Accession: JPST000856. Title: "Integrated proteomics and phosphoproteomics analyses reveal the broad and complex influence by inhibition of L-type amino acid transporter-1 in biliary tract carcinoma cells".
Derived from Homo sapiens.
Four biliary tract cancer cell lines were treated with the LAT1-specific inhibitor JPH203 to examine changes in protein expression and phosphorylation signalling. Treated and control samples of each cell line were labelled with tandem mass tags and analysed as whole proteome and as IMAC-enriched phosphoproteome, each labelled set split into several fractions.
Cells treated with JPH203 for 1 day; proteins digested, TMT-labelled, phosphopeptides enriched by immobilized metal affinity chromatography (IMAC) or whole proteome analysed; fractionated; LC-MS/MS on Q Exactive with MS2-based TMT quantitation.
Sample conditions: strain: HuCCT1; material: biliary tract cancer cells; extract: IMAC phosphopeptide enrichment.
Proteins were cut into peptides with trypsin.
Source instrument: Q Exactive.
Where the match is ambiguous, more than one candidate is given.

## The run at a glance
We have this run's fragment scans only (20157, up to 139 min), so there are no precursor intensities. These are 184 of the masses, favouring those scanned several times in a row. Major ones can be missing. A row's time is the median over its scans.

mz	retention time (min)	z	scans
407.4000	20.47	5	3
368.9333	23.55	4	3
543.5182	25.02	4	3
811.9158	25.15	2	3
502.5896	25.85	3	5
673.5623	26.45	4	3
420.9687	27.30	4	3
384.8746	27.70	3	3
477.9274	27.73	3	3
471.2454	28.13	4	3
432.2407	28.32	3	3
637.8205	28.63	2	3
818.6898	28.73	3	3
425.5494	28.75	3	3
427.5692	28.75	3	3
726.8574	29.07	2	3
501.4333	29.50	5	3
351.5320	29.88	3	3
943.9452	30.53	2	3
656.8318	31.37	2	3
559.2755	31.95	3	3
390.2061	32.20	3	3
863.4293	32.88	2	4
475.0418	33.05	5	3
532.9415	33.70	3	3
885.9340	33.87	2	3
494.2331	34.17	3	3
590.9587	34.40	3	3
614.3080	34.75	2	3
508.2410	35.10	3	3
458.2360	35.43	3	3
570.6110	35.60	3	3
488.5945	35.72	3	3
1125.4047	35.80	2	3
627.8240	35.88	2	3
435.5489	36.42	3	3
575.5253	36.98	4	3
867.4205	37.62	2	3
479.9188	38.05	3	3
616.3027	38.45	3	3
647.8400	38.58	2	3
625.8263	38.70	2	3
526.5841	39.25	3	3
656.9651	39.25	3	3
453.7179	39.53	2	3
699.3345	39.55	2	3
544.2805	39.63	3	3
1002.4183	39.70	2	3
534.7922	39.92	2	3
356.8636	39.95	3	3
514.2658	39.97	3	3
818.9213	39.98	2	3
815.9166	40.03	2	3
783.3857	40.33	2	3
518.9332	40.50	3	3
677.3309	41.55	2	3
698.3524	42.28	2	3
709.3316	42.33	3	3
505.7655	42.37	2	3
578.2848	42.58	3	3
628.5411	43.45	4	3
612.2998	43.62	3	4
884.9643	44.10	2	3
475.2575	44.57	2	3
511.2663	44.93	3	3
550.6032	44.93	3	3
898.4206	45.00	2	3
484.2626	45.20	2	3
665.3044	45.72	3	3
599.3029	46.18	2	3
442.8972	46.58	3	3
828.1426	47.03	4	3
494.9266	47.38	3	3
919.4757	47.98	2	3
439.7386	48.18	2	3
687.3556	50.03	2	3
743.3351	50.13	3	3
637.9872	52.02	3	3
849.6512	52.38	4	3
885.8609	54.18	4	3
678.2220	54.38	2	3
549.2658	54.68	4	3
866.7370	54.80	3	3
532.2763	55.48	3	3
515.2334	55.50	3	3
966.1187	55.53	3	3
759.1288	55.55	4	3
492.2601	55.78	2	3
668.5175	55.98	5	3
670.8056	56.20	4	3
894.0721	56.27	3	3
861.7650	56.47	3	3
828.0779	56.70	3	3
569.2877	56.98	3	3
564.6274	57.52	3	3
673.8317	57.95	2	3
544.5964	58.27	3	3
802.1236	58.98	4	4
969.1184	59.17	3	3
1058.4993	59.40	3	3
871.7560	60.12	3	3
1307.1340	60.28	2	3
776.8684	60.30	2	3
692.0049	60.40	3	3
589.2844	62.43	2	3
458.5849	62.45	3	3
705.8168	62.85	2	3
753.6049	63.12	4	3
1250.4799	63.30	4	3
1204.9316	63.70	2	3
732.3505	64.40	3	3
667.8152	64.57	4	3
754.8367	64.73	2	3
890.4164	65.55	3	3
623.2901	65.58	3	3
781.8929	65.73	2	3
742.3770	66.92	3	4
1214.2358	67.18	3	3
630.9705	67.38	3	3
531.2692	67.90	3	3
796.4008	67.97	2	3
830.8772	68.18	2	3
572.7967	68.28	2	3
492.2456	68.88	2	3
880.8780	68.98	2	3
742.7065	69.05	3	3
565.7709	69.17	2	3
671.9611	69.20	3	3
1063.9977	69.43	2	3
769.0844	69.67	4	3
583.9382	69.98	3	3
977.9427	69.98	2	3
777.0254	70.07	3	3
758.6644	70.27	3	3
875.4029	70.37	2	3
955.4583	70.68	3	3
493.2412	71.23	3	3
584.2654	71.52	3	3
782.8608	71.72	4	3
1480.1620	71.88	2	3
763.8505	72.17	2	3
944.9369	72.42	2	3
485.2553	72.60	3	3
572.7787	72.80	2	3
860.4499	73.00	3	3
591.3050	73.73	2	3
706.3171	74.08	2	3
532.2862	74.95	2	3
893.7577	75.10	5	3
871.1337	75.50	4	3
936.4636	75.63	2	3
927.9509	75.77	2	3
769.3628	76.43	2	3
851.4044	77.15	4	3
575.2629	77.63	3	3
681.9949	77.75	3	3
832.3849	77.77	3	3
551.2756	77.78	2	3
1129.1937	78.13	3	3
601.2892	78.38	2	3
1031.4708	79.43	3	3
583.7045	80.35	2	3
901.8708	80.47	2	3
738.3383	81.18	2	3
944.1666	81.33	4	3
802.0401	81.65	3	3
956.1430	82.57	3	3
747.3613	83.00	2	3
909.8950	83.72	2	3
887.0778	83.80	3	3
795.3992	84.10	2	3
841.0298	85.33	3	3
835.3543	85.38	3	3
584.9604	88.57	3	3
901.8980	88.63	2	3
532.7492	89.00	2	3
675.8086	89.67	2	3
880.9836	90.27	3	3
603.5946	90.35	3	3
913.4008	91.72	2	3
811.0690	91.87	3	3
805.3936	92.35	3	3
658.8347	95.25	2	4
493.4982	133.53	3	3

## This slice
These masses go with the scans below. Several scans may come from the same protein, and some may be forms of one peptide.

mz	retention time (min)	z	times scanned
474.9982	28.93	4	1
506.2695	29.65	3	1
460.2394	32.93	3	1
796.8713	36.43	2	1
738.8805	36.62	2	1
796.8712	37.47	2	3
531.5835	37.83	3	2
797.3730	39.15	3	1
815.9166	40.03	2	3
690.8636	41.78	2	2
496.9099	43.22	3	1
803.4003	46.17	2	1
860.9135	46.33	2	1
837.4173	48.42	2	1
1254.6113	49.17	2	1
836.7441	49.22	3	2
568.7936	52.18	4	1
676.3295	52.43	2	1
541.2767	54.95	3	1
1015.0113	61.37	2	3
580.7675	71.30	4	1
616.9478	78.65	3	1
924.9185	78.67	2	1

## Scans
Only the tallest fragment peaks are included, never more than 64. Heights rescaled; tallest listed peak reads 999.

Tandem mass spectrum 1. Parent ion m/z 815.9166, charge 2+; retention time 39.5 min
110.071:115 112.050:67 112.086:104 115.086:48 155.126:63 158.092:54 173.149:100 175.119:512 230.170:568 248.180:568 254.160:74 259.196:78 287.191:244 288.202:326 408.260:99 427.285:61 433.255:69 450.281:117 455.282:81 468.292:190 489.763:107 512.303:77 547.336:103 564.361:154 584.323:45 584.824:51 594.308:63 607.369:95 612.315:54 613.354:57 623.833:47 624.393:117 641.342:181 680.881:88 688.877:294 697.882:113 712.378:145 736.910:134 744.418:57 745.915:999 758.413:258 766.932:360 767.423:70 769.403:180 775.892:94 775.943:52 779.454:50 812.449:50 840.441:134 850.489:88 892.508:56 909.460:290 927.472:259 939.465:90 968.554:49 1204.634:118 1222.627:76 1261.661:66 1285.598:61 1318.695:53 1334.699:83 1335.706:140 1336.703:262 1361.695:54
Fragment annotation: immonium R-NH3 at 112.086, y1-NH3 at 158.092, y1 at 175.119, intact tag at 230.170, a1 at 259.196, b1 at 287.191, a3 at 427.285, internal-PPVR at 450.281, b3 at 455.282, b4 at 512.303, y5-NH3 at 607.369, a5 at 613.354, y13-H3PO4^2 at 623.833, y5 at 624.393, b5 at 641.342, b6 at 712.378, precursor-H3PO4^2 at 766.932, b7 at 769.403, a8 at 812.449, b8 at 840.441, y9-H3PO4 at 892.508, b9-H3PO4 at 909.460
Sequence: [+229.1629]-GPAGEAGAS[+79.9663]PPVRR
Assignment confidence: 0.99
Source protein: Beta-2-syntrophin (SNTB2, Q13425)

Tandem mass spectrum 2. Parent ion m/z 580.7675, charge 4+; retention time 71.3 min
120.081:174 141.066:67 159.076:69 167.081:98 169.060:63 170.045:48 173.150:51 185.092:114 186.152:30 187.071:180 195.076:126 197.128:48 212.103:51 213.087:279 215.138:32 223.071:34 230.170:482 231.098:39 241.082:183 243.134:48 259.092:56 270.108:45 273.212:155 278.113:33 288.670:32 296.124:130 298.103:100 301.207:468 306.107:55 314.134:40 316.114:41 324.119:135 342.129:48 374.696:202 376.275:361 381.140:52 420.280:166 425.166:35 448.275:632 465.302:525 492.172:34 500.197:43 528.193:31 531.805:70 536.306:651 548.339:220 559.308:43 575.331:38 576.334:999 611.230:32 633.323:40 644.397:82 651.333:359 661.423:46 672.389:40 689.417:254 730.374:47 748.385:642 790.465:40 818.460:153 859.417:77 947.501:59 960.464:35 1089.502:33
Fragment annotation: immonium F at 120.081, internal-EG-CO at 159.076, internal-EG-H2O at 169.060, internal-PD-CO at 185.092, internal-EG at 187.071, internal-PD at 213.087, internal-LE-CO at 215.138, intact tag at 230.170, internal-EE-CO at 231.098, internal-EE-H2O at 241.082, internal-LE at 243.134, internal-EE at 259.092, a1 at 273.212, internal-EEG-H2O at 298.103, b1 at 301.207, internal-EEG at 316.114, internal-EPD-H2O at 324.119, internal-EPD at 342.129, y4^2 at 374.696, y1 at 376.275, a2 at 420.280, b2 at 448.275, y2 at 536.306, a3 at 548.339, b3-NH3 at 559.308, b3 at 576.334, y3-H2O at 633.323, y3 at 651.333, a4 at 661.423, b4-NH3 at 672.389, b4 at 689.417, y4-H2O at 730.374, y4 at 748.385, a5 at 790.465, b5 at 818.460, y5-H2O at 859.417, b6 at 947.501, y6-H3PO4 at 960.464, y7-H3PO4 at 1089.502
Sequence: [+229.1629]-AFQLEEGEET[+79.9663]EPDC[+57.0215]K[+229.1629]
Assignment confidence: 0.99
Source protein: Coilin (COIL, P38432)

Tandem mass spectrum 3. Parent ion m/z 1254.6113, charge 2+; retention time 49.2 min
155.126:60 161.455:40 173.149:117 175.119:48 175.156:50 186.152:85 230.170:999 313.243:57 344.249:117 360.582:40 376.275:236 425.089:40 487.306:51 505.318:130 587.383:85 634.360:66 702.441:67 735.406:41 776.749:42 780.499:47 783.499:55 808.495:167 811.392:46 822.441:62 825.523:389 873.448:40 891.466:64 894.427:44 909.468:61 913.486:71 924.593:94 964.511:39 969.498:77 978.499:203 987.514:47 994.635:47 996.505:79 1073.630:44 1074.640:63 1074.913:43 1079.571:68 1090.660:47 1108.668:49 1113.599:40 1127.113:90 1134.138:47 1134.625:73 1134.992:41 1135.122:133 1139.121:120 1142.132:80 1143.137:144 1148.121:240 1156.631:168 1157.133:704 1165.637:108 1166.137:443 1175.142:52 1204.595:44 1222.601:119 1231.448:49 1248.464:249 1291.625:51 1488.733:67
Fragment annotation: intact tag at 230.170, y1 at 376.275, y2-H2O at 487.306, y2 at 505.318, y3 at 634.360, y4 at 735.406, y5 at 822.441, b5-H3PO4 at 825.523, y6-H2O at 891.466, y6 at 909.468, y7-H2O at 978.499, y7 at 996.505, y9-H2O at 1204.595, y9 at 1222.601, y10-H3PO4 at 1291.625
Sequence: [+229.1629]-RSRLT[+79.9663]PVS[+79.9663]PESSSTEEK[+229.1629]
Assignment confidence: 0.65
Competing matches: [+229.1629]-RSRLT[+79.9663]PVSPES[+79.9663]SSTEEK[+229.1629] (prob. 0.15); [+229.1629]-RS[+79.9663]RLTPVS[+79.9663]PESSSTEEK[+229.1629] (prob. 0.10)
Source protein: Sequestosome-1 (SQSTM1, Q13501)

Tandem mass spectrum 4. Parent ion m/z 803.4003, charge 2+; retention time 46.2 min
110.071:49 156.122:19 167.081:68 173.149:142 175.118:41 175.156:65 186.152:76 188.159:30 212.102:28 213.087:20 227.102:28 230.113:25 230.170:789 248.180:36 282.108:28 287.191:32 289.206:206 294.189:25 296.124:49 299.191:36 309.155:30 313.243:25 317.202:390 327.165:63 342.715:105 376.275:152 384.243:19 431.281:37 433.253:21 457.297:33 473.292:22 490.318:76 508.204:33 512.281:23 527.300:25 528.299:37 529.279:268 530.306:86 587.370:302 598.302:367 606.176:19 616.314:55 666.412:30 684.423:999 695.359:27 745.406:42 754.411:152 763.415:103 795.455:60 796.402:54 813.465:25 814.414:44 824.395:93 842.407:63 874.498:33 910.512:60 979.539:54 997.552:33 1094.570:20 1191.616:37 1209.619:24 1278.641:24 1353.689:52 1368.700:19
Fragment annotation: internal-PN at 212.102, internal-PD at 213.087, internal-PE at 227.102, intact tag at 230.170, a1 at 289.206, internal-PPN at 309.155, b1 at 317.202, y1 at 376.275, y2-NH3 at 473.292, y2 at 490.318, b3 at 529.279, y3 at 587.370, b4-H3PO4 at 598.302, internal-PDS[+79.9663]PE at 606.176, y4-H2O at 666.412, y4 at 684.423, b5-H3PO4 at 695.359, precursor-H3PO4^2 at 754.411, y5-H2O at 795.455, y5 at 813.465, b6-H3PO4 at 824.395, y6 at 910.512, y7-H3PO4 at 979.539, y8-H3PO4 at 1094.570, y9-H3PO4 at 1191.616
Sequence: [+229.1629]-SPDS[+79.9663]PEPPNK[+229.1629]
Assignment confidence: 0.99
Source protein: Integrator complex subunit 13 (INTS13, Q9NVM9)

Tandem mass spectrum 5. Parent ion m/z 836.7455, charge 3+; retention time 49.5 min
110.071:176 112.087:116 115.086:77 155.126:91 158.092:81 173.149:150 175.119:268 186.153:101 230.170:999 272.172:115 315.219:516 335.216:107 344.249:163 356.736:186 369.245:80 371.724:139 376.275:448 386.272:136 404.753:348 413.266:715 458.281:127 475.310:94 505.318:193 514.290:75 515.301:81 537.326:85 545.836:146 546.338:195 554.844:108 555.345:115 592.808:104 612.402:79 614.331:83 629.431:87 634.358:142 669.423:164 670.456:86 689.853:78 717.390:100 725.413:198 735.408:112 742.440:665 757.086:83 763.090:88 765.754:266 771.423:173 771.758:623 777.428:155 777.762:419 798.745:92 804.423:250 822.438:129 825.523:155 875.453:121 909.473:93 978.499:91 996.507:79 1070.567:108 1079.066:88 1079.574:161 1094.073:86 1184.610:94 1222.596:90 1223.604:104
Fragment annotation: immonium R-NH3 at 112.087, intact tag at 230.170, y1 at 376.275, b1 at 386.272, b5-H3PO4^2 at 413.266, y2 at 505.318, y3 at 634.358, y4-H2O at 717.390, y4 at 735.408, y5-H2O at 804.423, y5 at 822.438, b5-H3PO4 at 825.523, y6 at 909.473, y7-H2O at 978.499, y7 at 996.507, y9 at 1222.596, y9 13C at 1223.604
Sequence: [+229.1629]-RSRLT[+79.9663]PVS[+79.9663]PESSSTEEK[+229.1629]
Assignment confidence: 0.75
Competing matches: [+229.1629]-RSRLT[+79.9663]PVSPES[+79.9663]SSTEEK[+229.1629] (prob. 0.15)
Source protein: Sequestosome-1 (SQSTM1, Q13501)

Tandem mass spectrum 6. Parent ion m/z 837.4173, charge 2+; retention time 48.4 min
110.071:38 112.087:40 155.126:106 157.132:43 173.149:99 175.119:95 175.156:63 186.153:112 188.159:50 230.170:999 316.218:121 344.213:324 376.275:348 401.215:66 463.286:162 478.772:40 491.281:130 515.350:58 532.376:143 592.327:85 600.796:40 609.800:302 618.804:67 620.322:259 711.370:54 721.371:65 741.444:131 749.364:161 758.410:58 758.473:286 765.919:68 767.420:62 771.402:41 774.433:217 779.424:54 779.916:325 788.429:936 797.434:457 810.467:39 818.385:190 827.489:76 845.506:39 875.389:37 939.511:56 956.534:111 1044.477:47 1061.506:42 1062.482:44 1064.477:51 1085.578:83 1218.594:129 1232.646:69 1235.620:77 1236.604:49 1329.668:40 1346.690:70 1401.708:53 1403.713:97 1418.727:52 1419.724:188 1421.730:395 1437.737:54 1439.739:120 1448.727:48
Fragment annotation: immonium R-NH3 at 112.087, intact tag at 230.170, a1 at 316.218, b1 at 344.213, y1 at 376.275, a2 at 463.286, y6-H3PO4^2 at 478.772, b2 at 491.281, y2-NH3 at 515.350, y2 at 532.376, a3 at 592.327, b8-H3PO4^2 at 600.796, b3 at 620.322, a4 at 721.371, y4-NH3 at 741.444, b4 at 749.364, y4 at 758.473, precursor-H3PO4^2 at 788.429, b5-H3PO4 at 818.385, y5-H3PO4 at 827.489, y6-H3PO4 at 956.534, b7-H3PO4 at 1044.477, y7-H3PO4 at 1085.578, y8-H3PO4 at 1232.646
Sequence: [+229.1629]-NFEES[+79.9663]PERK[+229.1629]
Assignment confidence: 0.99
Source protein: Protein lin-54 homolog (LIN54, Q6MZP7)

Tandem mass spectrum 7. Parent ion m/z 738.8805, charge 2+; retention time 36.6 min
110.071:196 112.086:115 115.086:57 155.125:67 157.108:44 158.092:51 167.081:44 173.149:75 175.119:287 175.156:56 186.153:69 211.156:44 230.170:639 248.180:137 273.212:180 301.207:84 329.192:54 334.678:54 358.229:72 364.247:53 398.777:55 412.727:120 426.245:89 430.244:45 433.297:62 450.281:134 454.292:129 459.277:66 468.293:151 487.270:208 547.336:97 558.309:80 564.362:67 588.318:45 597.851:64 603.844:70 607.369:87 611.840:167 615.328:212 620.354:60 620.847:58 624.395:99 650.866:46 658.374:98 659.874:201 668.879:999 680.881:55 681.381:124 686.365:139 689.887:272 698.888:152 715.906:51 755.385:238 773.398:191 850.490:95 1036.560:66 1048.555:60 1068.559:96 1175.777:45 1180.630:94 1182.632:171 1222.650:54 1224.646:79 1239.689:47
Against scan 1, this peptide measures about 154.07 Da lighter. The peaks in common include that scan's y1 and y5. Shifted by that mass: that scan's b3 to 301.207 (b1 here), b4 to 358.229 (b2 here), b5 to 487.270 (b3 here), b6 to 558.309 (b4 here), b7 to 615.328 (b5 here).
Fragment annotation: immonium R-NH3 at 112.086, y1-H2O at 157.108, y1-NH3 at 158.092, y1 at 175.119, intact tag at 230.170, a1 at 273.212, b1 at 301.207, b2 at 358.229, internal-PPVR at 450.281, a3 at 459.277, b3 at 487.270, b4 at 558.309, y5-NH3 at 607.369, b5 at 615.328, y5 at 624.395, a6 at 658.374, b6 at 686.365, precursor-H3PO4^2 at 689.887, b7-H3PO4 at 755.385, b10-H3PO4 at 1048.555
Sequence: [+229.1629]-AGEAGAS[+79.9663]PPVRR
Assignment confidence: 0.99
Source protein: Beta-2-syntrophin (SNTB2, Q13425)

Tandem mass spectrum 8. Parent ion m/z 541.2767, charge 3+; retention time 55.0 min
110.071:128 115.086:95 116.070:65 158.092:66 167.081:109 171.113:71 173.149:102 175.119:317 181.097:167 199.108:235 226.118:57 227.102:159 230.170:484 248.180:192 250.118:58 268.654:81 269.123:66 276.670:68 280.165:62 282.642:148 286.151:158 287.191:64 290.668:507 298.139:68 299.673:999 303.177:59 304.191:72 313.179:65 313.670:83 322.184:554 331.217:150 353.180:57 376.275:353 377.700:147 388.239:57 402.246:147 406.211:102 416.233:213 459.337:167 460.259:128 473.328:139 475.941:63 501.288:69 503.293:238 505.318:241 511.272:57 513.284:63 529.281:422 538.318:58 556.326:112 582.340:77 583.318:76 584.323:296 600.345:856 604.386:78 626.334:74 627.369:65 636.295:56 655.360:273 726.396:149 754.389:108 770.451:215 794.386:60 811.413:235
Fragment annotation: y1-NH3 at 158.092, y1 at 175.119, intact tag at 230.170, y2-NH3 at 286.151, y2 at 303.177, b1 at 331.217, y3 at 402.246, b2 at 460.259, y4 at 503.293, b3-H3PO4 at 529.281, y5-H2O at 582.340, y5-NH3 at 583.318, y5 at 600.345, b4-H3PO4 at 626.334, b5-H3PO4 at 754.389, y7 at 770.451, b6-H3PO4 at 811.413
Sequence: [+229.1629]-TES[+79.9663]PQGLPTVQR
Assignment confidence: 0.99
Source protein: Zinc finger protein 40 (HIVEP1, P15822)

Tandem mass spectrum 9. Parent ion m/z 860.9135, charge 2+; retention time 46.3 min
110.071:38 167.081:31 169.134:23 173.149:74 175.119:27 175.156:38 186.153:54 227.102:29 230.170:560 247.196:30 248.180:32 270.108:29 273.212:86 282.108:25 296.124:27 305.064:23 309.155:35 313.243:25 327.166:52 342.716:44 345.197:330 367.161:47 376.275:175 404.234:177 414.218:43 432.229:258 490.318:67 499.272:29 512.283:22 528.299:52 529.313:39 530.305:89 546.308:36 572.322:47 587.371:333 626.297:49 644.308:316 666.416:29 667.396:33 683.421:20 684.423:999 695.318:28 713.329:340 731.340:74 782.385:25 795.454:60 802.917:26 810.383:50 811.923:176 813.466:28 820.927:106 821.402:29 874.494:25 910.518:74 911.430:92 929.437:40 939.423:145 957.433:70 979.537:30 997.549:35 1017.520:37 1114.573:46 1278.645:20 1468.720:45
Relative to scan 4, the neutral mass is about 115.03 Da heavier. Recurring here: scan 4's y1, y2, y3, y4, y5 and y6. Moved by the same mass: that scan's b1 to 432.229 (b2 here), b3 to 644.308 (b4 here).
Fragment annotation: internal-PE at 227.102, intact tag at 230.170, internal-PPN at 309.155, b1 at 345.197, y1 at 376.275, a2 at 404.234, b2-H2O at 414.218, b2 at 432.229, y2 at 490.318, y3 at 587.371, b4-H2O at 626.297, b4 at 644.308, y4-H2O at 666.416, y4-NH3 at 667.396, y4 at 684.423, b5-H3PO4 at 713.329, y5-H2O at 795.454, b6-H3PO4 at 810.383, precursor-H3PO4^2 at 811.923, y5 at 813.466, y6 at 910.518, b7-H3PO4 at 939.423, y7-H3PO4 at 979.537, y10-H3PO4 at 1278.645
Sequence: [+229.1629]-DSPDS[+79.9663]PEPPNK[+229.1629]
Assignment confidence: 0.99
Source protein: Integrator complex subunit 13 (INTS13, Q9NVM9)

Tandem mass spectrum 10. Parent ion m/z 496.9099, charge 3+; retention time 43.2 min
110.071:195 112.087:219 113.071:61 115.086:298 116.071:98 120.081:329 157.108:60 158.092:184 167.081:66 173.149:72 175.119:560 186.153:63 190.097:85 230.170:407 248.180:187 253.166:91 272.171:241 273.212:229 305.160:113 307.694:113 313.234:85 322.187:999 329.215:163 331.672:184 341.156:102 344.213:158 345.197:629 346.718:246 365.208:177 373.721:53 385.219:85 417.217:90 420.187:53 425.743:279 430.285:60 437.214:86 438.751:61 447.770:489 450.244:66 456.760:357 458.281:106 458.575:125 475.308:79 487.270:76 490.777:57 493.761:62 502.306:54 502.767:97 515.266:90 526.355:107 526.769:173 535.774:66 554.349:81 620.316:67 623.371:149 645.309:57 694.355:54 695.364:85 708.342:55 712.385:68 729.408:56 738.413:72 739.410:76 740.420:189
Fragment annotation: immonium R-NH3 at 112.087, immonium F at 120.081, y1-H2O at 157.108, y1-NH3 at 158.092, y1 at 175.119, intact tag at 230.170, y2-NH3 at 305.160, b3^2 at 307.694, y2 at 322.187, y5-H3PO4^2 at 331.672, b1 at 345.197, b4^2 at 365.208, internal-LRD at 385.219, y3-NH3 at 420.187, a2 at 430.285, y3 at 437.214, b2 at 458.281, b4-NH3 at 712.385, b4 at 729.408
Sequence: [+229.1629]-DLRDS[+79.9663]RDFR
Assignment confidence: 0.99
Source protein: Nuclear receptor coactivator 5 (NCOA5, Q9HCD5)

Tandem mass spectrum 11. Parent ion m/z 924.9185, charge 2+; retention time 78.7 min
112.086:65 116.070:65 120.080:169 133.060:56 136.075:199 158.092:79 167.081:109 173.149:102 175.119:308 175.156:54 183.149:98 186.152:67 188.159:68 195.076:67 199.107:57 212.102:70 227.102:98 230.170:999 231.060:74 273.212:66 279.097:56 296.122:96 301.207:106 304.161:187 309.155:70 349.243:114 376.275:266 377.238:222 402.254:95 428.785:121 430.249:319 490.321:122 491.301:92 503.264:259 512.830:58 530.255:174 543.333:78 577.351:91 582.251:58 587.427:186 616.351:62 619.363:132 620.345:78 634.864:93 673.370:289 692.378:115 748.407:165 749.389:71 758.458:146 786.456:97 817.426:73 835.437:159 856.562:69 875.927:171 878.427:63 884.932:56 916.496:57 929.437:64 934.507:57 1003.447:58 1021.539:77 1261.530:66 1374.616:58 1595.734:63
Fragment annotation: immonium R-NH3 at 112.086, immonium F at 120.080, y1-NH3 at 158.092, y1 at 175.119, intact tag at 230.170, y2 at 304.161, a1 at 349.243, b1 at 377.238, b2 at 490.321, y4 at 530.255, b3 at 619.363, b4 at 748.407, b5-H2O at 817.426, b5 at 835.437, precursor-H3PO4^2 at 875.927, b6-H2O at 916.496, b6 at 934.507, y9-H3PO4 at 1003.447, b7 at 1021.539, y11-H3PO4 at 1261.530, y12-H3PO4 at 1374.616
Sequence: [+229.1629]-FLEESVSMS[+79.9663]PEER
Assignment confidence: 0.95
Source protein: Ubiquitin carboxyl-terminal hydrolase isozyme L3 (UCHL3, P15374)

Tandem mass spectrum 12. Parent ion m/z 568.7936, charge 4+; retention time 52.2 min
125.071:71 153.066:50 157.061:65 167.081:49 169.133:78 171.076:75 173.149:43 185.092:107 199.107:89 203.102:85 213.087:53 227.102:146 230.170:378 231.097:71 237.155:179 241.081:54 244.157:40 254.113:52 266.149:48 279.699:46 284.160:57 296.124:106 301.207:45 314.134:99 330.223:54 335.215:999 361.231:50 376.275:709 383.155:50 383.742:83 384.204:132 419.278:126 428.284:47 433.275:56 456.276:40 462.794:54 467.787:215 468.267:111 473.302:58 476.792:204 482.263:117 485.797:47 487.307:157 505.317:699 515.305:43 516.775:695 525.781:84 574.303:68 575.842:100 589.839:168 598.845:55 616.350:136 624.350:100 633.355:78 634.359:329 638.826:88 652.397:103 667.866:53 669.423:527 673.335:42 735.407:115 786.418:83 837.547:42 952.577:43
Fragment annotation: internal-SP-H2O at 167.081, internal-SP at 185.092, internal-PE-CO at 199.107, internal-TE-CO at 203.102, internal-TE-H2O at 213.087, internal-PE at 227.102, intact tag at 230.170, internal-TE at 231.097, b2^2 at 237.155, y2-H2O^2 at 244.157, internal-PVS-H2O at 266.149, internal-PVS at 284.160, internal-SPE-H2O at 296.124, internal-SPE at 314.134, b4-H3PO4^2 at 335.215, y1 at 376.275, b5-H3PO4^2 at 383.742, b4^2 at 384.204, b6-H3PO4^2 at 433.275, b2-NH3 at 456.276, b2 at 473.302, b7-H3PO4^2 at 476.792, b6^2 at 482.263, y2-H2O at 487.307, y2 at 505.317, b7-H2O^2 at 516.775, b7^2 at 525.781, b8^2 at 574.303, b9-H3PO4^2 at 589.839, y3-H2O at 616.350, b10-H3PO4^2 at 633.355, y3 at 634.359, b9^2 at 638.826, b4-H3PO4 at 669.423, b10-H2O^2 at 673.335, y4 at 735.407, b7-H3PO4 at 952.577
Sequence: [+229.1629]-SRLT[+79.9663]PVSPESSSTEEK[+229.1629]
Assignment confidence: 0.99
Source protein: Sequestosome-1 (SQSTM1, Q13501)

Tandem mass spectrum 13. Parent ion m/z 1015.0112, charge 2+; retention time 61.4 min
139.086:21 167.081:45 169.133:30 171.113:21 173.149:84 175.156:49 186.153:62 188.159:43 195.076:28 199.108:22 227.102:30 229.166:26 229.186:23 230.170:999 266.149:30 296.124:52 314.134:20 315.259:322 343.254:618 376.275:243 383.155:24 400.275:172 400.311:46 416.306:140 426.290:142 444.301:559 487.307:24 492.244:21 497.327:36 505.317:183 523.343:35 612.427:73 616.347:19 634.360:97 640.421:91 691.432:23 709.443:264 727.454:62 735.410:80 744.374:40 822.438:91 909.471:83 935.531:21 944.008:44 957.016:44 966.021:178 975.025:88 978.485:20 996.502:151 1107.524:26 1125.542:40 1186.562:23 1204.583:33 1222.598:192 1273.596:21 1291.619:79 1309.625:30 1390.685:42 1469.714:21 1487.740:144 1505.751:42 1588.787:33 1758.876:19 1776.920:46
Against scan 12, the neutral mass is about 243.14 Da lighter. The peaks in common include that scan's y1, y2, y3 and y4.
Fragment annotation: internal-TP-CO at 171.113, internal-TP at 199.108, internal-PE at 227.102, intact tag at 230.170, internal-PES-H2O at 296.124, internal-PES at 314.134, a1 at 315.259, b1 at 343.254, y1 at 376.275, a2 at 416.306, b2-H2O at 426.290, b2 at 444.301, y2-H2O at 487.307, y2 at 505.317, b3-H2O at 523.343, a4 at 612.427, y3-H2O at 616.347, y3 at 634.360, b4 at 640.421, b5-H3PO4 at 709.443, y4 at 735.410, y12-H3PO4^2 at 744.374, y5 at 822.438, y6 at 909.471, b7-H3PO4 at 935.531, precursor-H3PO4^2 at 966.021, y7-H2O at 978.485, y7 at 996.502, y8 at 1125.542, y9-H2O at 1204.583, y9 at 1222.598, y10-H3PO4 at 1291.619, y11-H3PO4 at 1390.685, y12-H3PO4 at 1487.740, y13-H3PO4 at 1588.787
Sequence: [+229.1629]-LTPVS[+79.9663]PESSSTEEK[+229.1629]
Assignment confidence: 0.99
Source protein: Sequestosome-1 (SQSTM1, Q13501)

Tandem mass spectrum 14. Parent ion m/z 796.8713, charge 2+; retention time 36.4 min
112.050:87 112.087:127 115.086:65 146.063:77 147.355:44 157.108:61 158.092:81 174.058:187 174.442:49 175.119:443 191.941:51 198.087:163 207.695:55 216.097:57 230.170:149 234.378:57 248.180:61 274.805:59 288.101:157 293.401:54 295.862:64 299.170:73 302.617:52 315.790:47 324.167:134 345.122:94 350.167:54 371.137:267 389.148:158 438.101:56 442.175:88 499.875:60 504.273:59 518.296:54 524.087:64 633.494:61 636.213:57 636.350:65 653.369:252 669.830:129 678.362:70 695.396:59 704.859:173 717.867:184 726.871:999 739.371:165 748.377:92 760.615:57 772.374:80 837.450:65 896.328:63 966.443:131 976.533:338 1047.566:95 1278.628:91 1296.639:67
Fragment annotation: immonium R-NH3 at 112.087, a1 at 146.063, y1-H2O at 157.108, y1-NH3 at 158.092, b1 at 174.058, y1 at 175.119, b2 at 288.101, b3-H2O at 371.137, b3 at 389.148, b4-H2O at 442.175, y9-H3PO4^2 at 518.296, y6-H3PO4 at 695.396, b9-H3PO4 at 966.443
Sequence: [+42.0106]-MNTAPSRPS[+79.9663]PTRR
Assignment confidence: 0.75
Competing matches: [+42.0106]-MNTAPSRPSPT[+79.9663]RR (prob. 0.20)
Source protein: Nuclear receptor coactivator 5 (NCOA5, Q9HCD5)

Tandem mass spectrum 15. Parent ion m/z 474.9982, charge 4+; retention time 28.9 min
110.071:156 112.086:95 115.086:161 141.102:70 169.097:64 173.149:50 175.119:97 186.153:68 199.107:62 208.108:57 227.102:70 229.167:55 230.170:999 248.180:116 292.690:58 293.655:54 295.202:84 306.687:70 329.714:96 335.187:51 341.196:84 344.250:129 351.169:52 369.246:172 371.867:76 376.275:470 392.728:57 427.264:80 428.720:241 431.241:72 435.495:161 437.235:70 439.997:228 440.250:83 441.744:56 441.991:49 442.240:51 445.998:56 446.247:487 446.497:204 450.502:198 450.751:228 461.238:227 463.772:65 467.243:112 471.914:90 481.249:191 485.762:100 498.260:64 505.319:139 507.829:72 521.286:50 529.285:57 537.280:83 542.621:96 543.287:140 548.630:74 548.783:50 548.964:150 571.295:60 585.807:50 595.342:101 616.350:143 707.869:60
Fragment annotation: immonium R-NH3 at 112.086, intact tag at 230.170, y3^2 at 295.202, b3^2 at 306.687, y4-H3PO4^2 at 329.714, y1 at 376.275, b5^2 at 428.720, precursor-H3PO4^4 at 450.502, precursor-H3PO4^4 13C at 450.751, b6-NH3^2 at 498.260, b7^2 at 571.295, b3-NH3 at 595.342
Sequence: [+229.1629]-RPEEDRES[+79.9663]GRK[+229.1629]
Assignment confidence: 0.99
Source protein: Serine/threonine-protein kinase MARK2 (MARK2, Q7KZI7)

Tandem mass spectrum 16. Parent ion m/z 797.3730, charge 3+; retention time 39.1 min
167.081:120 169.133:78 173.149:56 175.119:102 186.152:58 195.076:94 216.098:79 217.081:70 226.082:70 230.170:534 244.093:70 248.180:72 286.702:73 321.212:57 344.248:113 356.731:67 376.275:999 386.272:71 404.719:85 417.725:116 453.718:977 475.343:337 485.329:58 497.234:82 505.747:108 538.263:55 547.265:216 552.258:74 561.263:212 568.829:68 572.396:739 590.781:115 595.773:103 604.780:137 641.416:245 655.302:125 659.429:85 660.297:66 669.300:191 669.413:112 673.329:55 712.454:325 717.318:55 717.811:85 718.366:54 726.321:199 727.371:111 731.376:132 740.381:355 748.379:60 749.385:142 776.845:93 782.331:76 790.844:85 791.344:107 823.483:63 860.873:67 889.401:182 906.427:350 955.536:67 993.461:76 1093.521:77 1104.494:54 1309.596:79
Fragment annotation: internal-SQ at 216.098, internal-TD at 217.081, internal-EN-H2O at 226.082, intact tag at 230.170, internal-EN at 244.093, y3^2 at 286.702, y4-H3PO4^2 at 321.212, y5-H3PO4^2 at 356.731, y1 at 376.275, b1 at 386.272, b6^2 at 453.718, y2 at 475.343, b7^2 at 497.234, b8-H2O^2 at 552.258, b8^2 at 561.263, y3 at 572.396, b9-H2O^2 at 595.773, b9^2 at 604.780, y4-H3PO4 at 641.416, b10-H2O^2 at 660.297, b10^2 at 669.300, b4-NH3 at 673.329, y5-H3PO4 at 712.454, b11-H2O^2 at 717.318, b11-NH3^2 at 717.811, b11^2 at 726.321, b12-NH3^2 at 782.331, b12^2 at 790.844, b12^2 13C at 791.344, b14-H3PO4^2 at 860.873, b6-NH3 at 889.401, b6 at 906.427, y7-H3PO4 at 955.536, b7 at 993.461, b8-NH3 at 1104.494
Sequence: [+229.1629]-RSC[+57.0215]GTDSQSENEAS[+79.9663]PVK[+229.1629]
Assignment confidence: 0.99
Source protein: AN1-type zinc finger protein 3 (ZFAND3, Q9H8U3)

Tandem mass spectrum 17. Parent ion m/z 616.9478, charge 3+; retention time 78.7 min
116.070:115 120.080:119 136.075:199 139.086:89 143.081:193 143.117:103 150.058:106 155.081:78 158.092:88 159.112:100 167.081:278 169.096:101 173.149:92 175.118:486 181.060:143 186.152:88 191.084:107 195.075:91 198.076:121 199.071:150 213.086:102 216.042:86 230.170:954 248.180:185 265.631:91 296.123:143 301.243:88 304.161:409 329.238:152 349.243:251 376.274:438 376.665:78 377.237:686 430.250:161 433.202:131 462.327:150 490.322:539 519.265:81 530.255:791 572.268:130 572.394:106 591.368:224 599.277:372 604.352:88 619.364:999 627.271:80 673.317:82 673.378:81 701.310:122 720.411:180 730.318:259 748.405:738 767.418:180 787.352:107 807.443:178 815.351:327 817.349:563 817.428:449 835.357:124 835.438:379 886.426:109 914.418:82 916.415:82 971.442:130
The same neutral mass as scan 11, at another charge and at about the same time. The peaks in common include that scan's b1, b2, b3, b4, b5, y1, y2 and y4.
Fragment annotation: immonium F at 120.080, y1-NH3 at 158.092, y1 at 175.118, intact tag at 230.170, y4^2 at 265.631, y2 at 304.161, a1 at 349.243, b1 at 377.237, y3 at 433.202, a2 at 462.327, b2 at 490.322, y4 at 530.255, a3 at 591.368, y5-H3PO4 at 599.277, b3 at 619.364, a4 at 720.411, y6-H3PO4 at 730.318, b4 at 748.405, a5 at 807.443, y7-H3PO4 at 817.349, b5-H2O at 817.428, b5 at 835.438, y8-H3PO4 at 916.415
Sequence: [+229.1629]-FLEESVSMS[+79.9663]PEER
Assignment confidence: 0.99
Source protein: Ubiquitin carboxyl-terminal hydrolase isozyme L3 (UCHL3, P15374)

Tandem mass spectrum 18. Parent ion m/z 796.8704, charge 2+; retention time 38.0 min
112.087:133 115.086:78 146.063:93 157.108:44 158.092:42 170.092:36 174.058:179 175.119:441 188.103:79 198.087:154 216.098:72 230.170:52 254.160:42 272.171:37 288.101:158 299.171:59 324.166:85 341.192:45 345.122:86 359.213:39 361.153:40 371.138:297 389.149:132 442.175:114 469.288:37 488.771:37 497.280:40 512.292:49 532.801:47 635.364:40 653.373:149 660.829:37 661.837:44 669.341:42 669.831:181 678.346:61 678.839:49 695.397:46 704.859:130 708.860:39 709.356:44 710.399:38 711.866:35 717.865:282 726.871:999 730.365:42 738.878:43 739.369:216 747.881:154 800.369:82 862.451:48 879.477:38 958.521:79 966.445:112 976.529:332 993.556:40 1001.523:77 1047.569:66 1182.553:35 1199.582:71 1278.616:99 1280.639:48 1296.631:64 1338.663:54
Fragment annotation: immonium R-NH3 at 112.087, a1 at 146.063, y1-H2O at 157.108, y1-NH3 at 158.092, b1 at 174.058, y1 at 175.119, b2 at 288.101, internal-PSR at 341.192, a3 at 361.153, b3-H2O at 371.138, b3 at 389.149, b4-H2O at 442.175, y4-NH3 at 512.292, b12-H3PO4^2 at 660.829, y6-H3PO4 at 695.397, precursor-H3PO4^2 at 747.881, b7 at 800.369, b9-H3PO4 at 966.445
Sequence: [+42.0106]-MNTAPSRPS[+79.9663]PTRR
Assignment confidence: 0.98
Source protein: Nuclear receptor coactivator 5 (NCOA5, Q9HCD5)

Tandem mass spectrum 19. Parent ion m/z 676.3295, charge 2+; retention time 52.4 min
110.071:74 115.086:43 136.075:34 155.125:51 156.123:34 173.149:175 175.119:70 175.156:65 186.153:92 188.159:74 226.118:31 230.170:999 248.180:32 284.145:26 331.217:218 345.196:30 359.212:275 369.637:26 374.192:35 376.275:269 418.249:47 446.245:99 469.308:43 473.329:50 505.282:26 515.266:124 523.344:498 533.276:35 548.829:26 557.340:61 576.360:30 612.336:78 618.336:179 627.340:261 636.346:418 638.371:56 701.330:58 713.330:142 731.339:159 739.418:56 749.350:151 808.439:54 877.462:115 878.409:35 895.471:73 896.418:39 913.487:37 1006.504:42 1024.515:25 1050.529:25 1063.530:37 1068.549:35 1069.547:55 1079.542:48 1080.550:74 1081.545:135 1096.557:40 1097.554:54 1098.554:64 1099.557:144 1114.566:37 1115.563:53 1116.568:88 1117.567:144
Fragment annotation: intact tag at 230.170, a1 at 331.217, b1 at 359.212, y1 at 376.275, a2 at 418.249, b2 at 446.245, b3-H3PO4 at 515.266, y2 at 523.344, precursor-H3PO4^2 at 627.340, y3 at 638.371, b5-H3PO4 at 731.339, y4 at 739.418, y5-H3PO4 at 808.439, b6-H3PO4 at 878.409, y6-H3PO4 at 895.471
Sequence: [+229.1629]-ESS[+79.9663]TDFK[+229.1629]
Assignment confidence: 0.70
Competing matches: [+229.1629]-ESST[+79.9663]DFK[+229.1629] (prob. 0.25)
Source protein: Sulfate transporter (SLC26A2, P50443)

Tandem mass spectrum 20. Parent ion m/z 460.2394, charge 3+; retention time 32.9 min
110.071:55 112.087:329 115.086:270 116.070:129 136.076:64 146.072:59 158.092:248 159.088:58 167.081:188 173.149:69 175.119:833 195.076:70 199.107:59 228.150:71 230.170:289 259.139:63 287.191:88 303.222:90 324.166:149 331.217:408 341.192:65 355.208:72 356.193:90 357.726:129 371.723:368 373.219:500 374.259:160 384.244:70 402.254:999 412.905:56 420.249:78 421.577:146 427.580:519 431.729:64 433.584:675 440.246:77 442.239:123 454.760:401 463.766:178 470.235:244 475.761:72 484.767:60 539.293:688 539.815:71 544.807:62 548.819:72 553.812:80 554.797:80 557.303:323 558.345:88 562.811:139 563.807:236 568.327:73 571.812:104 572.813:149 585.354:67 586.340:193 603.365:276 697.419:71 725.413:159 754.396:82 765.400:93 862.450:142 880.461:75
Fragment annotation: immonium R-NH3 at 112.087, y1-NH3 at 158.092, y1 at 175.119, internal-PT at 199.107, intact tag at 230.170, y2-NH3 at 259.139, a1 at 303.222, b1 at 331.217, internal-PSR at 341.192, y3-H2O at 355.208, y3-NH3 at 356.193, b5^2 at 371.723, y3 at 373.219, a2 at 374.259, b2-H2O at 384.244, b2 at 402.254, b6^2 at 420.249, precursor-H3PO4^3 at 427.580, y8-H3PO4^2 at 440.246, y4-H3PO4 at 442.239, b7-H3PO4^2 at 454.760, y9-H3PO4^2 at 475.761, y5-H3PO4 at 539.293, b9-H3PO4^2 at 553.812, a4 at 558.345, b4-H2O at 568.327, b4 at 586.340, b5-NH3 at 725.413
Sequence: [+229.1629]-TAPSRPS[+79.9663]PTR
Assignment confidence: 0.99
Source protein: Nuclear receptor coactivator 5 (NCOA5, Q9HCD5)

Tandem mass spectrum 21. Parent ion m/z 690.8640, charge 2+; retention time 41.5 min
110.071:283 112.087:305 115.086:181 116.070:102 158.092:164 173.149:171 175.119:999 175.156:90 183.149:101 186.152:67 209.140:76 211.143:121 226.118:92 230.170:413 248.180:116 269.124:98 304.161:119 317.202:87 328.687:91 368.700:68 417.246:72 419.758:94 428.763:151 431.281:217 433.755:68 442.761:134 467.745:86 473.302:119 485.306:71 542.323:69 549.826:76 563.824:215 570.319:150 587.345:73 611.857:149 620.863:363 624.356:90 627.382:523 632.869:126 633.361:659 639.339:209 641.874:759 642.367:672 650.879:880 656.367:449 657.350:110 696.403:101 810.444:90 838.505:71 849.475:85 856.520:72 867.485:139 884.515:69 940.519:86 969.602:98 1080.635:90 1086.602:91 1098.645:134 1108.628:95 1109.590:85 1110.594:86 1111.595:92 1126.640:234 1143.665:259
Fragment annotation: immonium R-NH3 at 112.087, y1-NH3 at 158.092, y1 at 175.119, intact tag at 230.170, y2 at 304.161, b1 at 317.202, b4-H3PO4^2 at 328.687, y3 at 417.246, b6-H3PO4^2 at 433.755, b2 at 473.302, b3-NH3 at 570.319, b3 at 587.345, y5 at 627.382, precursor-H3PO4^2 at 641.874, b4-H3PO4 at 656.367, y6-H3PO4 at 696.403, y7-H3PO4 at 810.444, b8-H3PO4 at 1108.628
Sequence: [+229.1629]-SRNS[+79.9663]PLLER
Assignment confidence: 0.99
Source protein: Serine/threonine-protein kinase MARK2 (MARK2, Q7KZI7)

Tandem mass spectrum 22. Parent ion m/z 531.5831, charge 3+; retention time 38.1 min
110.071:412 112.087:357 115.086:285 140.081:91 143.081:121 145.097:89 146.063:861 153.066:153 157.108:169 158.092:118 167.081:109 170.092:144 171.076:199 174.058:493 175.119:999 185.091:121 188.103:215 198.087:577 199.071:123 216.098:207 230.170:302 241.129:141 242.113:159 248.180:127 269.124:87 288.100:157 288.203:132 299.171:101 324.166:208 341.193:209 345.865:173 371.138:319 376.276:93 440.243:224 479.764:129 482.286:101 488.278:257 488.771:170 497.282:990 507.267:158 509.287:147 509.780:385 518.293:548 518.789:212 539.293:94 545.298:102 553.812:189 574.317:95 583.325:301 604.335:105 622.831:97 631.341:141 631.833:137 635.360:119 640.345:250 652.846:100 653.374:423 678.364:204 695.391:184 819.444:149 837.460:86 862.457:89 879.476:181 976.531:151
Fragment annotation: immonium R-NH3 at 112.087, a1 at 146.063, y1-H2O at 157.108, y1-NH3 at 158.092, b1 at 174.058, y1 at 175.119, b2 at 288.100, internal-PSR at 341.193, b3-H2O at 371.138, y9-H3PO4^2 at 518.293, y10-H3PO4^2 at 553.812, y11-H3PO4^2 at 604.335, y6-H3PO4 at 695.391
Sequence: [+42.0106]-MNTAPSRPSPT[+79.9663]RR
Assignment confidence: 0.50
Competing matches: [+42.0106]-MNTAPSRPS[+79.9663]PTRR (prob. 0.40); [+42.0106]-MNTAPS[+79.9663]RPSPTRR (prob. 0.05)
Source protein: Nuclear receptor coactivator 5 (NCOA5, Q9HCD5)

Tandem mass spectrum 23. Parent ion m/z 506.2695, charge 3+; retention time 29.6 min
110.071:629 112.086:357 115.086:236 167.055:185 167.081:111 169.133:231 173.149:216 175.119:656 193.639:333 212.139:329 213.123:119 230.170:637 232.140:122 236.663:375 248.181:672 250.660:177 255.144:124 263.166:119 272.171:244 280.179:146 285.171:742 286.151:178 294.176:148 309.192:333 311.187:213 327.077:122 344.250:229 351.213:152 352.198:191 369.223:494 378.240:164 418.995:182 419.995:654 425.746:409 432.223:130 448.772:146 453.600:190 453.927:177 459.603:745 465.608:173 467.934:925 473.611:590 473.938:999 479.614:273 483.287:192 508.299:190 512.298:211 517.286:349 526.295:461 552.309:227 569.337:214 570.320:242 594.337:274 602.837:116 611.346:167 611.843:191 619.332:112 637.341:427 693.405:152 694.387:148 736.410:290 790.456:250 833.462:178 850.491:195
Fragment annotation: immonium R-NH3 at 112.086, y1 at 175.119, b1^2 at 193.639, intact tag at 230.170, b2^2 at 250.660, y2-NH3 at 255.144, y4^2 at 263.166, y2 at 272.171, b3-H3PO4^2 at 285.171, y3-H2O at 351.213, y3-NH3 at 352.198, y3 at 369.223, y7^2 at 425.746, b5^2 at 432.223, precursor-H3PO4^3 at 473.611, b2-NH3 at 483.287, y4-NH3 at 508.299, b3-H3PO4 at 569.337, y5-NH3 at 637.341, y6-NH3 at 736.410, y7-NH3 at 833.462, y7 at 850.491
Sequence: [+229.1629]-RNS[+79.9663]PVERPPR
Assignment confidence: 0.99
Source protein: Ubiquitin carboxyl-terminal hydrolase 19 (USP19, O94966)

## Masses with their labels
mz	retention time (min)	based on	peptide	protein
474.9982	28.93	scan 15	[+229.1629]-RPEEDRES[+79.9663]GRK[+229.1629]	MARK2
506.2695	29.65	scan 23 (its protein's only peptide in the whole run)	[+229.1629]-RNS[+79.9663]PVERPPR	USP19 (rests on one peptide)
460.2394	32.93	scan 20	[+229.1629]-TAPSRPS[+79.9663]PTR	NCOA5
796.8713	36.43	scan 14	[+42.0106]-MNTAPSRPS[+79.9663]PTRR (site uncertain)	NCOA5
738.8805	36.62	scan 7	[+229.1629]-AGEAGAS[+79.9663]PPVRR	SNTB2
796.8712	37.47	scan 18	[+42.0106]-MNTAPSRPS[+79.9663]PTRR	NCOA5
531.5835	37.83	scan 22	[+42.0106]-MNTAPSRPSPT[+79.9663]RR (site uncertain)	NCOA5
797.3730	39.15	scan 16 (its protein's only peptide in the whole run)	[+229.1629]-RSC[+57.0215]GTDSQSENEAS[+79.9663]PVK[+229.1629]	ZFAND3 (rests on one peptide)
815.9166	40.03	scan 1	[+229.1629]-GPAGEAGAS[+79.9663]PPVRR	SNTB2
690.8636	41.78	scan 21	[+229.1629]-SRNS[+79.9663]PLLER	MARK2
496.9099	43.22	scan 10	[+229.1629]-DLRDS[+79.9663]RDFR	NCOA5
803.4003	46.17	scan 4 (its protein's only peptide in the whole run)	[+229.1629]-SPDS[+79.9663]PEPPNK[+229.1629]	INTS13 (rests on one peptide)
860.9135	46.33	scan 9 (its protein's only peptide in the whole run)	[+229.1629]-DSPDS[+79.9663]PEPPNK[+229.1629]	INTS13 (rests on one peptide)
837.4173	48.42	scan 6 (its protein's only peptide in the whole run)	[+229.1629]-NFEES[+79.9663]PERK[+229.1629]	LIN54 (rests on one peptide)
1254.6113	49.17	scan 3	[+229.1629]-RSRLT[+79.9663]PVS[+79.9663]PESSSTEEK[+229.1629] (site uncertain)	SQSTM1
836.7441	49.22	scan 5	[+229.1629]-RSRLT[+79.9663]PVS[+79.9663]PESSSTEEK[+229.1629] (site uncertain)	SQSTM1
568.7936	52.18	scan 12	[+229.1629]-SRLT[+79.9663]PVSPESSSTEEK[+229.1629]	SQSTM1
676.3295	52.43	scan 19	[+229.1629]-ESS[+79.9663]TDFK[+229.1629] (site uncertain)	SLC26A2
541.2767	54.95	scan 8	[+229.1629]-TES[+79.9663]PQGLPTVQR	HIVEP1
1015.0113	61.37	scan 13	[+229.1629]-LTPVS[+79.9663]PESSSTEEK[+229.1629]	SQSTM1
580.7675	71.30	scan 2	[+229.1629]-AFQLEEGEET[+79.9663]EPDC[+57.0215]K[+229.1629]	COIL
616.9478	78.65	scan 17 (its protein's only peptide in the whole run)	[+229.1629]-FLEESVSMS[+79.9663]PEER	UCHL3 (rests on one peptide)
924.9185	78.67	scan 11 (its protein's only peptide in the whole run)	[+229.1629]-FLEESVSMS[+79.9663]PEER	UCHL3 (rests on one peptide)

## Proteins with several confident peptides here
- Scans 1 and 7: 2 peptides of Beta-2-syntrophin (SNTB2, Q13425). These scans cover residues 102-115 of its 540 residues.
- Scans 3, 5, 12 and 13: 3 peptides of Sequestosome-1 (SQSTM1, Q13501). These scans cover residues 265-281 of its 440 residues.
- Scans 4 and 9: 2 peptides of Integrator complex subunit 13 (INTS13, Q9NVM9). These scans cover residues 622-632 of its 706 residues.
- Scans 10, 14, 18, 20 and 22: 3 peptides of Nuclear receptor coactivator 5 (NCOA5, Q9HCD5). These scans cover residues 1-13 and 92-100 of its 579 residues.
- Scans 15 and 21: 2 peptides of Serine/threonine-protein kinase MARK2 (MARK2, Q7KZI7). These scans cover residues 436-446 and 483-491 of its 788 residues.